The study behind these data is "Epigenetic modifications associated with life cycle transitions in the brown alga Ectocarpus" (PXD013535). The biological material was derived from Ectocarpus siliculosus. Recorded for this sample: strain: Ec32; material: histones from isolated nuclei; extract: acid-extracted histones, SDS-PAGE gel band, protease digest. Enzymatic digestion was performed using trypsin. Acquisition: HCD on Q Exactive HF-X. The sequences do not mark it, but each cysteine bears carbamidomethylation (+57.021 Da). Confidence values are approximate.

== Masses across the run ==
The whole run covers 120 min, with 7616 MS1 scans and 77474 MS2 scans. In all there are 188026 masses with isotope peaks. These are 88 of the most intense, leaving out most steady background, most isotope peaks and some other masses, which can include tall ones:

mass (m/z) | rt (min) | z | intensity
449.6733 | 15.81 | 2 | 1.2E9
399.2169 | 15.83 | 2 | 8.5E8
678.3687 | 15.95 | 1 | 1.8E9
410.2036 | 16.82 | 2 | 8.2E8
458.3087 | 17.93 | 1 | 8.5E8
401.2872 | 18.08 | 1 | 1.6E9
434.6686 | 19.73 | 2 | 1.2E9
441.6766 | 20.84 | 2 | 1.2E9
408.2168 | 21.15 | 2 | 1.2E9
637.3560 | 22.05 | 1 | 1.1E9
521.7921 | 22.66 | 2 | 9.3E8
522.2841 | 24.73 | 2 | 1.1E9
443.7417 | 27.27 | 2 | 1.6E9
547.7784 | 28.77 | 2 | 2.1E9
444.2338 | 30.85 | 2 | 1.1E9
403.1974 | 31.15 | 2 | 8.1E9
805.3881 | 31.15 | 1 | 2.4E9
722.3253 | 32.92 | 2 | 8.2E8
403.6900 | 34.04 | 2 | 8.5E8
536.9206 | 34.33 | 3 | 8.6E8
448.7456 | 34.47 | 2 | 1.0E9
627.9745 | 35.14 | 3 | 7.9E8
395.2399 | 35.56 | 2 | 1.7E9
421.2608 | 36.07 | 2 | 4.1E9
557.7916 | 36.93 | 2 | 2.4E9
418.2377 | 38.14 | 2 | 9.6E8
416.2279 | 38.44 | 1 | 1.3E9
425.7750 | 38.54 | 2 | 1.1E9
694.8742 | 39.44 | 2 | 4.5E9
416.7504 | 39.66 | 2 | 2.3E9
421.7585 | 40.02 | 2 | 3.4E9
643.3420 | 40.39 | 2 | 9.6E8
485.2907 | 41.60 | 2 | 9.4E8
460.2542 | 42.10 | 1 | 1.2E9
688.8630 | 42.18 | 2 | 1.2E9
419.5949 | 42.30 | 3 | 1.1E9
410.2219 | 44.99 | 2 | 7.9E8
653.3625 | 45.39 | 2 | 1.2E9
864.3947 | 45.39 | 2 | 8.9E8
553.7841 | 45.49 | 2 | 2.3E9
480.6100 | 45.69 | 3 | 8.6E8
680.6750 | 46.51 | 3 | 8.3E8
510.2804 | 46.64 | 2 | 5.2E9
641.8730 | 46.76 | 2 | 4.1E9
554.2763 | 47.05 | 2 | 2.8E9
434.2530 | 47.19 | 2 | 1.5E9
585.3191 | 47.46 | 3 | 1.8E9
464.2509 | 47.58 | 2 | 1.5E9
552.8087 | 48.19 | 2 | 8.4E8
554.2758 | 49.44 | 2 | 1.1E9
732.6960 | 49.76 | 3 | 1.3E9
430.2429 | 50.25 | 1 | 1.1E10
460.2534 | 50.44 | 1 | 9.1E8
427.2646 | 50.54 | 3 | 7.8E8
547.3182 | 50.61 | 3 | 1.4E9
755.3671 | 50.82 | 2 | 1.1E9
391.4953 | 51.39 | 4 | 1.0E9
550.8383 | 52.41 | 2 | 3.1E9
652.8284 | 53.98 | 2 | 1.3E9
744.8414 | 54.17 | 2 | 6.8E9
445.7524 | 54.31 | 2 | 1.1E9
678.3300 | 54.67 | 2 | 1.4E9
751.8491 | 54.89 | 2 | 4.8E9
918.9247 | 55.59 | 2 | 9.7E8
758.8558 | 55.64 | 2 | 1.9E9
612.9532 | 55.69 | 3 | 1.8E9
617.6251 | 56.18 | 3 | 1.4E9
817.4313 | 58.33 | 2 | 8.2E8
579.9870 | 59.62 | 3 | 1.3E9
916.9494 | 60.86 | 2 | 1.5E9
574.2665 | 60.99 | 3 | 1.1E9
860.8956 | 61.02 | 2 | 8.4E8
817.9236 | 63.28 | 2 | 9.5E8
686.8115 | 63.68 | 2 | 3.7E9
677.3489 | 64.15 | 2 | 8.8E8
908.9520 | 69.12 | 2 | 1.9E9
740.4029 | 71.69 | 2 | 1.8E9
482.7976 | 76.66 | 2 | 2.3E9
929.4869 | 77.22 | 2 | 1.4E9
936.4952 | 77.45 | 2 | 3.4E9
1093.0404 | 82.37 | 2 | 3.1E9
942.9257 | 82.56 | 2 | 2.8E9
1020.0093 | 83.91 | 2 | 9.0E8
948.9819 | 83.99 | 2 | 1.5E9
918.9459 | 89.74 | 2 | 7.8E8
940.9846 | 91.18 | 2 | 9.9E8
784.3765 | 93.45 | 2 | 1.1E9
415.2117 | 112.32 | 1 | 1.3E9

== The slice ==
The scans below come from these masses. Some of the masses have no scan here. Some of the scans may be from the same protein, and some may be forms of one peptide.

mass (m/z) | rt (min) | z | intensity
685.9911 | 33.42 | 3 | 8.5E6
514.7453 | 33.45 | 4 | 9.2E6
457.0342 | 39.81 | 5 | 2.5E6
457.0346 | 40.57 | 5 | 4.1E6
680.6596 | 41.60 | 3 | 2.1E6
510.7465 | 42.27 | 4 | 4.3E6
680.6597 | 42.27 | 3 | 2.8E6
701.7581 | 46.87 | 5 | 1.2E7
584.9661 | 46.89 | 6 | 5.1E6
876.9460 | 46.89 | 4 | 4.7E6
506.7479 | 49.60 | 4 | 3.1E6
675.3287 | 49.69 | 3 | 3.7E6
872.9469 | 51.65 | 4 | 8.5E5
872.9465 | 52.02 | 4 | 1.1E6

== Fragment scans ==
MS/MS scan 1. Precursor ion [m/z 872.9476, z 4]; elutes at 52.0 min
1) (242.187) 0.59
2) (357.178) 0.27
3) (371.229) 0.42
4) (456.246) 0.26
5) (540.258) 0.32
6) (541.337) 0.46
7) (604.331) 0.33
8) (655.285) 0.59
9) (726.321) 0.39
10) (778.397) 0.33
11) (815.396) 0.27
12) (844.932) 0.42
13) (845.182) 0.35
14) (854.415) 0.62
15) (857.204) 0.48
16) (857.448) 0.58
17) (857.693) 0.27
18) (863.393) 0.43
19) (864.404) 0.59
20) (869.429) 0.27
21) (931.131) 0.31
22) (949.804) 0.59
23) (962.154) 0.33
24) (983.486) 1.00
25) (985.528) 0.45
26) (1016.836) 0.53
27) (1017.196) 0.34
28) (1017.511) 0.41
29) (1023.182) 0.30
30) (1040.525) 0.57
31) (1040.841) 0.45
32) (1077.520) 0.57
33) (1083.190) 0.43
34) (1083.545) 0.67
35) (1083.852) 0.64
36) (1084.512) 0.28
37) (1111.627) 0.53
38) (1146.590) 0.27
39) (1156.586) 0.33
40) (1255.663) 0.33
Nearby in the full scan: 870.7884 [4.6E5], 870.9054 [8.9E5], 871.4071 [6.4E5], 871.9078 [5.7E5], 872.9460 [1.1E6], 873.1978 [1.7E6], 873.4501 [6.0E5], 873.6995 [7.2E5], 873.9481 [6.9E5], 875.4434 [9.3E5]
Potential peptides: {"LKEAVTGGEVGDVHMM[+15.9949]HIVSRDPSPPPVNYIK": "30%", "LKEAVTGGEVGDVHM[+15.9949]MHIVSRDPSPPPVNYIK": "30%"}
Source protein: Inositol 2-dehydrogenase (Esi_0022_0162, D8LIK6), if the peptide is right
Ions assigned for the first candidate: [(242.19, "b2"), (371.23, "b3"), (541.34, "b5"), (778.40, "y20+++"), (949.80, "y26+++"), (983.49, "y27+++"), (1040.53, "y18-NH3++"), (1083.19, "y30+++"), (1111.63, "y10"), (1156.59, "b12"), (1255.66, "b13")]

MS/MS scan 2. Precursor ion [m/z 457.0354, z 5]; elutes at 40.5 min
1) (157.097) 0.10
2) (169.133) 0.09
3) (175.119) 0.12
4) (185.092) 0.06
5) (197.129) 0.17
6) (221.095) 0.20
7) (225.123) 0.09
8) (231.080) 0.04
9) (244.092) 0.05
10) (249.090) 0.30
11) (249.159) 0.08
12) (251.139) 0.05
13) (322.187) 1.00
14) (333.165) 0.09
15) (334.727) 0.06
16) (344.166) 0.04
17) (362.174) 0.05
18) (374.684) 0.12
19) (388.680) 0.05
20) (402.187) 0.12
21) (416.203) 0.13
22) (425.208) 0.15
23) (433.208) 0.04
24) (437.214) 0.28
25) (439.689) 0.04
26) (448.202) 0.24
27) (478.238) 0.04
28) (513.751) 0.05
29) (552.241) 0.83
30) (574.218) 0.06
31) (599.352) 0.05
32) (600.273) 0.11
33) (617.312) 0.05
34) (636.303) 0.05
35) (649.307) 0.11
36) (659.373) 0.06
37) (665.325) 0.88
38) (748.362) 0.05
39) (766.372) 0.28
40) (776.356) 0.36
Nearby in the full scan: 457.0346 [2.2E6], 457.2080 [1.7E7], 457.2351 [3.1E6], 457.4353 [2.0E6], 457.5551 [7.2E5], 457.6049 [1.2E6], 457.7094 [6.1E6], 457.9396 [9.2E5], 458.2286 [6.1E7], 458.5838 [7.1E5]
Potential peptides: {"LKEAVTGGEVGDVHMM[+15.9949]HIVSR": "30%", "LKEAVTGGEVGDVHM[+15.9949]MHIVSR": "30%"}
Source protein: Inositol 2-dehydrogenase (Esi_0022_0162, D8LIK6), if the peptide is right
Ions assigned for the first candidate: [(175.12, "y1"), (433.21, "y11+++"), (513.75, "y8++"), (617.31, "y11-CH4SO++"), (649.31, "y11++")]

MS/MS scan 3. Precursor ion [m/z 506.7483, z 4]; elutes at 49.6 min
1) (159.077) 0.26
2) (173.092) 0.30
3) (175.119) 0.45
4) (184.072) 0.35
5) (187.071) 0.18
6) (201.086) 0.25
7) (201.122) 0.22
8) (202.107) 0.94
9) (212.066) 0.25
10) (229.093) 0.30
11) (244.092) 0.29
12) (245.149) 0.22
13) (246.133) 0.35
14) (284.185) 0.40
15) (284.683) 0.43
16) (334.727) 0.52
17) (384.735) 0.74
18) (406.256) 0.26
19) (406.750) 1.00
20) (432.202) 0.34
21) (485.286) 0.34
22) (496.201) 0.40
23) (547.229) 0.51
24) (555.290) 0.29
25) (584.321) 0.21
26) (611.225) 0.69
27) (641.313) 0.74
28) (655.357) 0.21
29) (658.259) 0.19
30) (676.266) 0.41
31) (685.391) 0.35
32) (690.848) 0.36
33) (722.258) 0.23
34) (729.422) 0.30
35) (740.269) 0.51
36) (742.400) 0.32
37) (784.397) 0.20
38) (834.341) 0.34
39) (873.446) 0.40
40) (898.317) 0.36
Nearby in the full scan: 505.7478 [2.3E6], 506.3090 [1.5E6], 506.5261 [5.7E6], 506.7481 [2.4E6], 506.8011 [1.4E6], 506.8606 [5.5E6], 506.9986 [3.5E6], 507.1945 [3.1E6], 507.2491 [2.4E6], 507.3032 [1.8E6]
Potential peptides: {"EAVTGGEVGDVHMMHIVSR": "90%"}
Source protein: Inositol 2-dehydrogenase (Esi_0022_0162, D8LIK6)
Ions assigned: [(173.09, "a2"), (175.12, "y1"), (201.09, "b2"), (244.09, "GGE internal"), (555.29, "y9++"), (641.31, "y11++"), (690.85, "y12++"), (742.40, "y6"), (873.45, "y7")]

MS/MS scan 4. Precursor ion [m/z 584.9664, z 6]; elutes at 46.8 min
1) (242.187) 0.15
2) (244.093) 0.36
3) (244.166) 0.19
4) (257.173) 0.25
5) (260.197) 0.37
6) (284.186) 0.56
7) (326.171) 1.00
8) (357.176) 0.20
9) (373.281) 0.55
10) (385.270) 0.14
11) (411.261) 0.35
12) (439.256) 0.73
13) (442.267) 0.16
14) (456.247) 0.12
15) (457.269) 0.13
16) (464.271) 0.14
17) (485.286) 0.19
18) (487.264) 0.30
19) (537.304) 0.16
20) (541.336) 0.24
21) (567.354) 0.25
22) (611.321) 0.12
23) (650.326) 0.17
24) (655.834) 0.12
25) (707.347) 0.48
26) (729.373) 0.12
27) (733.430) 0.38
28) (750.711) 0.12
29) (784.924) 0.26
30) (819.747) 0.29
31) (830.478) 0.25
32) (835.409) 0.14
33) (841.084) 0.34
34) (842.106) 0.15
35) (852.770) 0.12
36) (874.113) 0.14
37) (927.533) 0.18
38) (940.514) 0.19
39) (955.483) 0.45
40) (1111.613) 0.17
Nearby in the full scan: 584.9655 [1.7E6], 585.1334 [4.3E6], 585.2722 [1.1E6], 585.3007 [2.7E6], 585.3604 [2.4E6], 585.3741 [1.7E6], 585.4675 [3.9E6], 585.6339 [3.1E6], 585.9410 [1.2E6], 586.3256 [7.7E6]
Potential peptides: {"LKEAVTGGEVGDVHM[+15.9949]M[+15.9949]HIVSRDPSPPPVNYIK": "90%"}
Source protein: Inositol 2-dehydrogenase (Esi_0022_0162, D8LIK6)
Ions assigned: [(242.19, "b2"), (244.09, "GGE internal"), (260.20, "y2"), (442.27, "b4"), (464.27, "y8++"), (537.30, "y4"), (541.34, "b5"), (733.43, "y6"), (750.71, "y19+++"), (784.92, "y14++"), (830.48, "y7"), (841.08, "y22+++"), (874.11, "y23+++"), (927.53, "y8"), (1111.61, "y10")]

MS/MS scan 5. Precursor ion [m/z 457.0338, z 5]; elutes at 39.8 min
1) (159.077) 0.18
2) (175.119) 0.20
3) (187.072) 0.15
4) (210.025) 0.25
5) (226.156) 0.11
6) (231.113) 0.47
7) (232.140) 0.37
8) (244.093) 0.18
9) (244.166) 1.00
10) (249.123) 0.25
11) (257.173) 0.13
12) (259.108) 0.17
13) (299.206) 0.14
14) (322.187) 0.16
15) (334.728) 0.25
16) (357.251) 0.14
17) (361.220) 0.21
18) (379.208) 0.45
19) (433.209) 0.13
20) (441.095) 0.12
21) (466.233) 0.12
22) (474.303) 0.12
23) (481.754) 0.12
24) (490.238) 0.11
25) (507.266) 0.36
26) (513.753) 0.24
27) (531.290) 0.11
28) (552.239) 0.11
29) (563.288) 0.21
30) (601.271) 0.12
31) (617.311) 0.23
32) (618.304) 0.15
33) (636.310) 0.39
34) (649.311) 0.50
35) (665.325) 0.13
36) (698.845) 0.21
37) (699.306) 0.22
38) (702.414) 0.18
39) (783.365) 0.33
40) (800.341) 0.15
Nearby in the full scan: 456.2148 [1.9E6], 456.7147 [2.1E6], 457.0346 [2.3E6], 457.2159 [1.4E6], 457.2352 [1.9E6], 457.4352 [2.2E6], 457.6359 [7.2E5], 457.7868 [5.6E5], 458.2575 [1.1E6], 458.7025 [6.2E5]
Potential peptides: {"LKEAVTGGEVGDVHM[+15.9949]MHIVSR": "50%", "LKEAVTGGEVGDVHMM[+15.9949]HIVSR": "40%"}
Source protein: Inositol 2-dehydrogenase (Esi_0022_0162, D8LIK6)
Ions assigned for the first candidate: [(175.12, "y1"), (244.09, "GGE internal"), (361.22, "y3"), (433.21, "y11+++"), (466.23, "y12+++"), (474.30, "y4"), (481.75, "y8-CH4SO++"), (513.75, "y8++"), (531.29, "y9-CH4SO++"), (563.29, "y9++"), (617.31, "y11-CH4SO++"), (649.31, "y11++"), (698.85, "y12++"), (783.37, "y14-NH3++")]

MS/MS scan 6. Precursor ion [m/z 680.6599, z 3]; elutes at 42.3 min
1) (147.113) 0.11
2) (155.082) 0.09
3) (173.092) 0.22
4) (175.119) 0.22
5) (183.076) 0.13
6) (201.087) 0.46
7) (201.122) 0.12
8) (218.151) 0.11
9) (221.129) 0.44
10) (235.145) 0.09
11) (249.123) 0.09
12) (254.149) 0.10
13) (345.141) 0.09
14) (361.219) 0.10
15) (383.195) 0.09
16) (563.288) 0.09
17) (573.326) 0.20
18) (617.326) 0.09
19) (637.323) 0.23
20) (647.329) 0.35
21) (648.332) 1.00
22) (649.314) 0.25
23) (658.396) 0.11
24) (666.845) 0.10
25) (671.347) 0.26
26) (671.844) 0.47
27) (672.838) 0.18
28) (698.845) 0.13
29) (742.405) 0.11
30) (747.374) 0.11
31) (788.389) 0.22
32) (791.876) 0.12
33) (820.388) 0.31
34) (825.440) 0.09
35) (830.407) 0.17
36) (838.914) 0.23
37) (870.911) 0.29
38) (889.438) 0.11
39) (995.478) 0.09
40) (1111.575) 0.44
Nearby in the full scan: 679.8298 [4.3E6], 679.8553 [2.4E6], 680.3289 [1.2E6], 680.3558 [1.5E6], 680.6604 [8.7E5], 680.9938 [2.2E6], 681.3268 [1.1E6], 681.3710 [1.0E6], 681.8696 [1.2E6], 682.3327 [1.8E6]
Against scan 3, this peptide measures about 15.99 Da heavier. Shared peaks include that scan's b2, y1 and y6. Moved by the same mass, divided by the ion's charge: scan 3's y7 to 889.44, y9++ to 563.29, y11++ to 649.31, y12++ to 698.85.
Potential peptides: {"EAVTGGEVGDVHM[+15.9949]MHIVSR": "95%"}
Source protein: Inositol 2-dehydrogenase (Esi_0022_0162, D8LIK6)
Ions assigned: [(173.09, "a2"), (175.12, "y1"), (183.08, "b2-H2O"), (201.09, "b2"), (345.14, "TGGE internal"), (361.22, "y3"), (383.20, "b4-H2O"), (563.29, "y9++"), (649.31, "y11++"), (666.85, "y12-CH4SO++"), (698.85, "y12++"), (742.41, "y6"), (788.39, "y15-CH4SO++"), (791.88, "y14++"), (820.39, "y15++"), (825.44, "y7-CH4SO"), (838.91, "y16-CH4SO++"), (870.91, "y16++"), (889.44, "y7")]

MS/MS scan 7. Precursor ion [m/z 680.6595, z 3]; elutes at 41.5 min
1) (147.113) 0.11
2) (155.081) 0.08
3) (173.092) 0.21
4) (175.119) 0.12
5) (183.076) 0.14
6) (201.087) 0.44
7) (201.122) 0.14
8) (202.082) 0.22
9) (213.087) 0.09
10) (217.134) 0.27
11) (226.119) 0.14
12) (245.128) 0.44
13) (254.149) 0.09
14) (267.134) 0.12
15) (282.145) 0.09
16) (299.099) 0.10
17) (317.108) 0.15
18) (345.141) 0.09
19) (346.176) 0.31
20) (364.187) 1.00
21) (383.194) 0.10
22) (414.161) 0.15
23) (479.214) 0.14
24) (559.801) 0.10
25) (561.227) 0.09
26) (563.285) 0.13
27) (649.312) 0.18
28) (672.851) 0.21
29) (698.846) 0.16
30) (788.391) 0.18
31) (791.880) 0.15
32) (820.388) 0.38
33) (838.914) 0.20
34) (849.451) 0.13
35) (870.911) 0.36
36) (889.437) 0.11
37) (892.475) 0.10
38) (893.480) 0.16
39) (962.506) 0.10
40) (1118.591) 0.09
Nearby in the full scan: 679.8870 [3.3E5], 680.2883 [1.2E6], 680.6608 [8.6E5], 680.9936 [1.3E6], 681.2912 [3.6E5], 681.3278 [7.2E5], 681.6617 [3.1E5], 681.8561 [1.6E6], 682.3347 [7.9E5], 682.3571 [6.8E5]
Same precursor as scan 6. Recurring here: that scan's y1, y7, y9++, y11++, y12++, y14++, y15++ and y16++.
Potential peptides: {"EAVTGGEVGDVHM[+15.9949]MHIVSR": "55%", "EAVTGGEVGDVHMM[+15.9949]HIVSR": "40%"}
Source protein: Inositol 2-dehydrogenase (Esi_0022_0162, D8LIK6)
Ions assigned for the first candidate: [(173.09, "a2"), (175.12, "y1"), (183.08, "b2-H2O"), (201.09, "b2"), (282.15, "b3-H2O"), (345.14, "TGGE internal"), (383.19, "b4-H2O"), (563.29, "y9++"), (649.31, "y11++"), (698.85, "y12++"), (788.39, "y15-CH4SO++"), (791.88, "y14++"), (820.39, "y15++"), (838.91, "y16-CH4SO++"), (870.91, "y16++"), (889.44, "y7"), (962.51, "y8-CH4SO")]

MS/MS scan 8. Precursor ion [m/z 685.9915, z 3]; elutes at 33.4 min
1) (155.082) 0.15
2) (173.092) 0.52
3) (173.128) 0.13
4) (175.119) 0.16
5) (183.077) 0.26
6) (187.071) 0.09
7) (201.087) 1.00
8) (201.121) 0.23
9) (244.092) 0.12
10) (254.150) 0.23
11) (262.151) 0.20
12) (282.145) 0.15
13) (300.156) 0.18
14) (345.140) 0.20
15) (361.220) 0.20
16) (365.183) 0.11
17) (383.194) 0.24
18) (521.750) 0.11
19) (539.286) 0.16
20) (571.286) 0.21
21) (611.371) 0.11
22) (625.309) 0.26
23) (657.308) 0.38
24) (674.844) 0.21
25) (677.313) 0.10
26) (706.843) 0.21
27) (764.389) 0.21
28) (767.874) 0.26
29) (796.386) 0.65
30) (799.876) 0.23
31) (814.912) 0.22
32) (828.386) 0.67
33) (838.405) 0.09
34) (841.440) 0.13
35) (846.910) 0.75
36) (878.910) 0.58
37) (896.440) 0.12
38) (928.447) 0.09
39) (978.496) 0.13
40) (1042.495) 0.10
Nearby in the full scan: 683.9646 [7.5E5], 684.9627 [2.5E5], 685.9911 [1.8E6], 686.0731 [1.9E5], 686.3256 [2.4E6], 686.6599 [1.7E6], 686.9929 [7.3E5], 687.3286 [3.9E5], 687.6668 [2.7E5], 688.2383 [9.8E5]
Against scan 6, the neutral mass is about 15.99 Da heavier. Recurring here: that scan's b2, y1 and y3. Moved by the same mass, divided by the ion's charge: scan 6's y9++ to 571.29, y11++ to 657.31, y12++ to 706.84, y14++ to 799.88, y15++ to 828.39.
Potential peptides: {"EAVTGGEVGDVHM[+15.9949]M[+15.9949]HIVSR": "99%"}
Source protein: Inositol 2-dehydrogenase (Esi_0022_0162, D8LIK6)
Ions assigned: [(173.09, "a2"), (175.12, "y1"), (183.08, "b2-H2O"), (187.07, "GE internal"), (201.09, "b2"), (244.09, "GGE internal"), (262.15, "y2"), (282.15, "b3-H2O"), (300.16, "b3"), (345.14, "TGGE internal"), (361.22, "y3"), (383.19, "b4-H2O"), (521.75, "y8++"), (539.29, "y9-CH4SO++"), (571.29, "y9++"), (625.31, "y11-CH4SO++"), (657.31, "y11++"), (674.84, "y12-CH4SO++"), (706.84, "y12++"), (767.87, "y14-CH4SO++"), (796.39, "y15-CH4SO++"), (799.88, "y14++"), (828.39, "y15++"), (841.44, "y7-CH4SO"), (846.91, "y16-CH4SO++"), (878.91, "y16++"), (896.44, "y17-CH4SO++"), (928.45, "y17++"), (978.50, "y8-CH4SO"), (1042.50, "y8")]

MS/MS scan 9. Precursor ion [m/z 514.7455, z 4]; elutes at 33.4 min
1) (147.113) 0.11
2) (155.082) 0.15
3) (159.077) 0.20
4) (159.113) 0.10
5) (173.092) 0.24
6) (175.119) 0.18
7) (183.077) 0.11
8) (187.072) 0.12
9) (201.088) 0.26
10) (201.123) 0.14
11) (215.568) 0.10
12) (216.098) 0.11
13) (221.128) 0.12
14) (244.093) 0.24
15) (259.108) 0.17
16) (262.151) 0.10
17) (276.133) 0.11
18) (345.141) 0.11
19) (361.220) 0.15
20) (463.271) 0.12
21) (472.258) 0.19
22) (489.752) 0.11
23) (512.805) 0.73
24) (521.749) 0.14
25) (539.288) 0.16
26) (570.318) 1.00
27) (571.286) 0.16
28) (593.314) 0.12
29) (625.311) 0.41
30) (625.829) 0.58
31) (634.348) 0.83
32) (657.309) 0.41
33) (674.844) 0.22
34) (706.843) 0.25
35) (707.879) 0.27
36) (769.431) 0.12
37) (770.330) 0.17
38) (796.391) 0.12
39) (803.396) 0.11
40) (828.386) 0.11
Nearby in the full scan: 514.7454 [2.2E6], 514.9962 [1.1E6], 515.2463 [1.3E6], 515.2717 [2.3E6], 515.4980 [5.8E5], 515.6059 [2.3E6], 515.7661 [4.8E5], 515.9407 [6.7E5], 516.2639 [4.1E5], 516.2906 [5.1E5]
Same neutral mass as scan 8, at another charge and at about the same time. Recurring here: that scan's y1, y2, y3, y8++, y9++, y11++, y12++ and y15++.
Potential peptides: {"EAVTGGEVGDVHM[+15.9949]M[+15.9949]HIVSR": "99%"}
Source protein: Inositol 2-dehydrogenase (Esi_0022_0162, D8LIK6)
Ions assigned: [(173.09, "a2"), (175.12, "y1"), (183.08, "b2-H2O"), (201.09, "b2"), (216.10, "TGG internal"), (244.09, "GGE internal"), (262.15, "y2"), (345.14, "TGGE internal"), (361.22, "y3"), (489.75, "y8-CH4SO++"), (521.75, "y8++"), (539.29, "y9-CH4SO++"), (571.29, "y9++"), (625.31, "y11-CH4SO++"), (657.31, "y11++"), (674.84, "y12-CH4SO++"), (706.84, "y12++"), (796.39, "y15-CH4SO++"), (828.39, "y15++")]

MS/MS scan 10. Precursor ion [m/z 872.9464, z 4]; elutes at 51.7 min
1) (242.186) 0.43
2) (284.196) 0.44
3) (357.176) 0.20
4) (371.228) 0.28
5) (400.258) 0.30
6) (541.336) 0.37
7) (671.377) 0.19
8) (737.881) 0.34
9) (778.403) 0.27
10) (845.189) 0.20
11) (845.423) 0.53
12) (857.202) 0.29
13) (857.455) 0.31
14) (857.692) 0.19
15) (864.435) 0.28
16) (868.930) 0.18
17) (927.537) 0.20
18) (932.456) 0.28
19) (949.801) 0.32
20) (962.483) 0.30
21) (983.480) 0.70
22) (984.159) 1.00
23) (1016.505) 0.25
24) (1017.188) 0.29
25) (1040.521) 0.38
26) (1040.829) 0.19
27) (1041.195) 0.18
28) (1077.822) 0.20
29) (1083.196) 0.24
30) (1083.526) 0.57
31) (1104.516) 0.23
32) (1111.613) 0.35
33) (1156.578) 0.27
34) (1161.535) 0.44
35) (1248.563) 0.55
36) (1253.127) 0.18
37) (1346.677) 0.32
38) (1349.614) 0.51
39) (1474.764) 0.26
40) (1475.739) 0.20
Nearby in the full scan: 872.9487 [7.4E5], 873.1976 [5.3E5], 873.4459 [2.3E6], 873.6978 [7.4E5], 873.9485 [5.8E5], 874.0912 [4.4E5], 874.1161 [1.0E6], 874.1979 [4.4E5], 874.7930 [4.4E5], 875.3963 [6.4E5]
Potential peptides: {"LKEAVTGGEVGDVHM[+15.9949]MHIVSRDPSPPPVNYIK": "45%", "LKEAVTGGEVGDVHMM[+15.9949]HIVSRDPSPPPVNYIK": "45%"}
Source protein: Inositol 2-dehydrogenase (Esi_0022_0162, D8LIK6)
Ions assigned for the first candidate: [(242.19, "b2"), (371.23, "b3"), (541.34, "b5"), (778.40, "y20+++"), (927.54, "y8"), (949.80, "y26+++"), (983.48, "y27+++"), (1016.51, "y28+++"), (1040.52, "y18-NH3++"), (1083.20, "y30+++"), (1083.53, "y30+++ isotope"), (1111.61, "y10"), (1156.58, "b12"), (1253.13, "y22++"), (1475.74, "b15-CH4SO")]

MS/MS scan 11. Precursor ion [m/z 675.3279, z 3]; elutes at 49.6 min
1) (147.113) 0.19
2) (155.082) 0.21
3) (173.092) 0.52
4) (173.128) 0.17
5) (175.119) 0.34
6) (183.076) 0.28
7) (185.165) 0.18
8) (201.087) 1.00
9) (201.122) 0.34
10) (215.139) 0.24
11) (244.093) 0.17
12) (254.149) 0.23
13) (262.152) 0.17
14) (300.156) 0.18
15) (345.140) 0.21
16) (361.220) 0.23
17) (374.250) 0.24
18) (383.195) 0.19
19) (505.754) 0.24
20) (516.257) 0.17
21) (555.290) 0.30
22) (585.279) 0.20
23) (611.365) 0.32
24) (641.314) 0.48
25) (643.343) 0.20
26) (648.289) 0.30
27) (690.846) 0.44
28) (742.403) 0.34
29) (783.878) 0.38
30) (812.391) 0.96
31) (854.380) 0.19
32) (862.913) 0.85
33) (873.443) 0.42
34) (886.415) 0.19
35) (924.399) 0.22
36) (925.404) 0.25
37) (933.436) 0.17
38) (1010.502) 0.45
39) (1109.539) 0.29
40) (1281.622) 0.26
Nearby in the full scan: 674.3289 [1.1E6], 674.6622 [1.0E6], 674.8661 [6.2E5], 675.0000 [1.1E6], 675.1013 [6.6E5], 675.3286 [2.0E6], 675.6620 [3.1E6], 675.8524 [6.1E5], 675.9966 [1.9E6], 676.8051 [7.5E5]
Same neutral mass as scan 3, at another charge and at about the same time. Recurring here: that scan's b2, y1, y6, y7, y9++, y11++ and y12++.
Potential peptides: {"EAVTGGEVGDVHMMHIVSR": "99%"}
Source protein: Inositol 2-dehydrogenase (Esi_0022_0162, D8LIK6)
Ions assigned: [(173.09, "a2"), (173.13, "VT-CO internal"), (175.12, "y1"), (183.08, "b2-H2O"), (201.09, "b2"), (201.12, "VT internal"), (244.09, "GGE internal"), (262.15, "y2"), (300.16, "b3"), (345.14, "TGGE internal"), (361.22, "y3"), (383.20, "b4-H2O"), (505.75, "y8++"), (555.29, "y9++"), (611.37, "y5"), (641.31, "y11++"), (690.85, "y12++"), (742.40, "y6"), (783.88, "y14++"), (812.39, "y15++"), (862.91, "y16++"), (873.44, "y7"), (1010.50, "y8"), (1281.62, "y11")]

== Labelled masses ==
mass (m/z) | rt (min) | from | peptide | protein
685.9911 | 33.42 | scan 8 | EAVTGGEVGDVHM[+15.9949]M[+15.9949]HIVSR | Inositol 2-dehydrogenase (D8LIK6)
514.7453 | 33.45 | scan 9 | EAVTGGEVGDVHM[+15.9949]M[+15.9949]HIVSR | Inositol 2-dehydrogenase (D8LIK6)
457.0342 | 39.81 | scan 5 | LKEAVTGGEVGDVHM[+15.9949]MHIVSR (site uncertain) | Inositol 2-dehydrogenase (D8LIK6)
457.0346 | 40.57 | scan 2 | LKEAVTGGEVGDVHMM[+15.9949]HIVSR (only a guess) | Inositol 2-dehydrogenase (D8LIK6), if the peptide is right
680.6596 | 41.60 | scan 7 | EAVTGGEVGDVHM[+15.9949]MHIVSR (site uncertain) | Inositol 2-dehydrogenase (D8LIK6)
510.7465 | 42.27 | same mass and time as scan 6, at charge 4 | EAVTGGEVGDVHM[+15.9949]MHIVSR | Inositol 2-dehydrogenase (D8LIK6)
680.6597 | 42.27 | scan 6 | EAVTGGEVGDVHM[+15.9949]MHIVSR | Inositol 2-dehydrogenase (D8LIK6)
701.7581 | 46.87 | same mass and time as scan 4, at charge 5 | LKEAVTGGEVGDVHM[+15.9949]M[+15.9949]HIVSRDPSPPPVNYIK | Inositol 2-dehydrogenase (D8LIK6)
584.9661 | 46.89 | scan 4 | LKEAVTGGEVGDVHM[+15.9949]M[+15.9949]HIVSRDPSPPPVNYIK | Inositol 2-dehydrogenase (D8LIK6)
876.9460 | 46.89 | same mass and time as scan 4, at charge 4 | LKEAVTGGEVGDVHM[+15.9949]M[+15.9949]HIVSRDPSPPPVNYIK | Inositol 2-dehydrogenase (D8LIK6)
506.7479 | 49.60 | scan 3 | EAVTGGEVGDVHMMHIVSR | Inositol 2-dehydrogenase (D8LIK6)
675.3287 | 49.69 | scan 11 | EAVTGGEVGDVHMMHIVSR | Inositol 2-dehydrogenase (D8LIK6)
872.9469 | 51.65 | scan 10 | LKEAVTGGEVGDVHM[+15.9949]MHIVSRDPSPPPVNYIK (site uncertain) | Inositol 2-dehydrogenase (D8LIK6)
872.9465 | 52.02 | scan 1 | LKEAVTGGEVGDVHMM[+15.9949]HIVSRDPSPPPVNYIK (only a guess) | Inositol 2-dehydrogenase (D8LIK6), if the peptide is right

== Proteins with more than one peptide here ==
- Scans 3, 4, 5, 6, 7, 8, 9, 10 and 11: 3 peptides of Inositol 2-dehydrogenase (Esi_0022_0162, D8LIK6). These scans cover residues 135-166 of its 337 residues. Scans 1 and 2 may belong here too.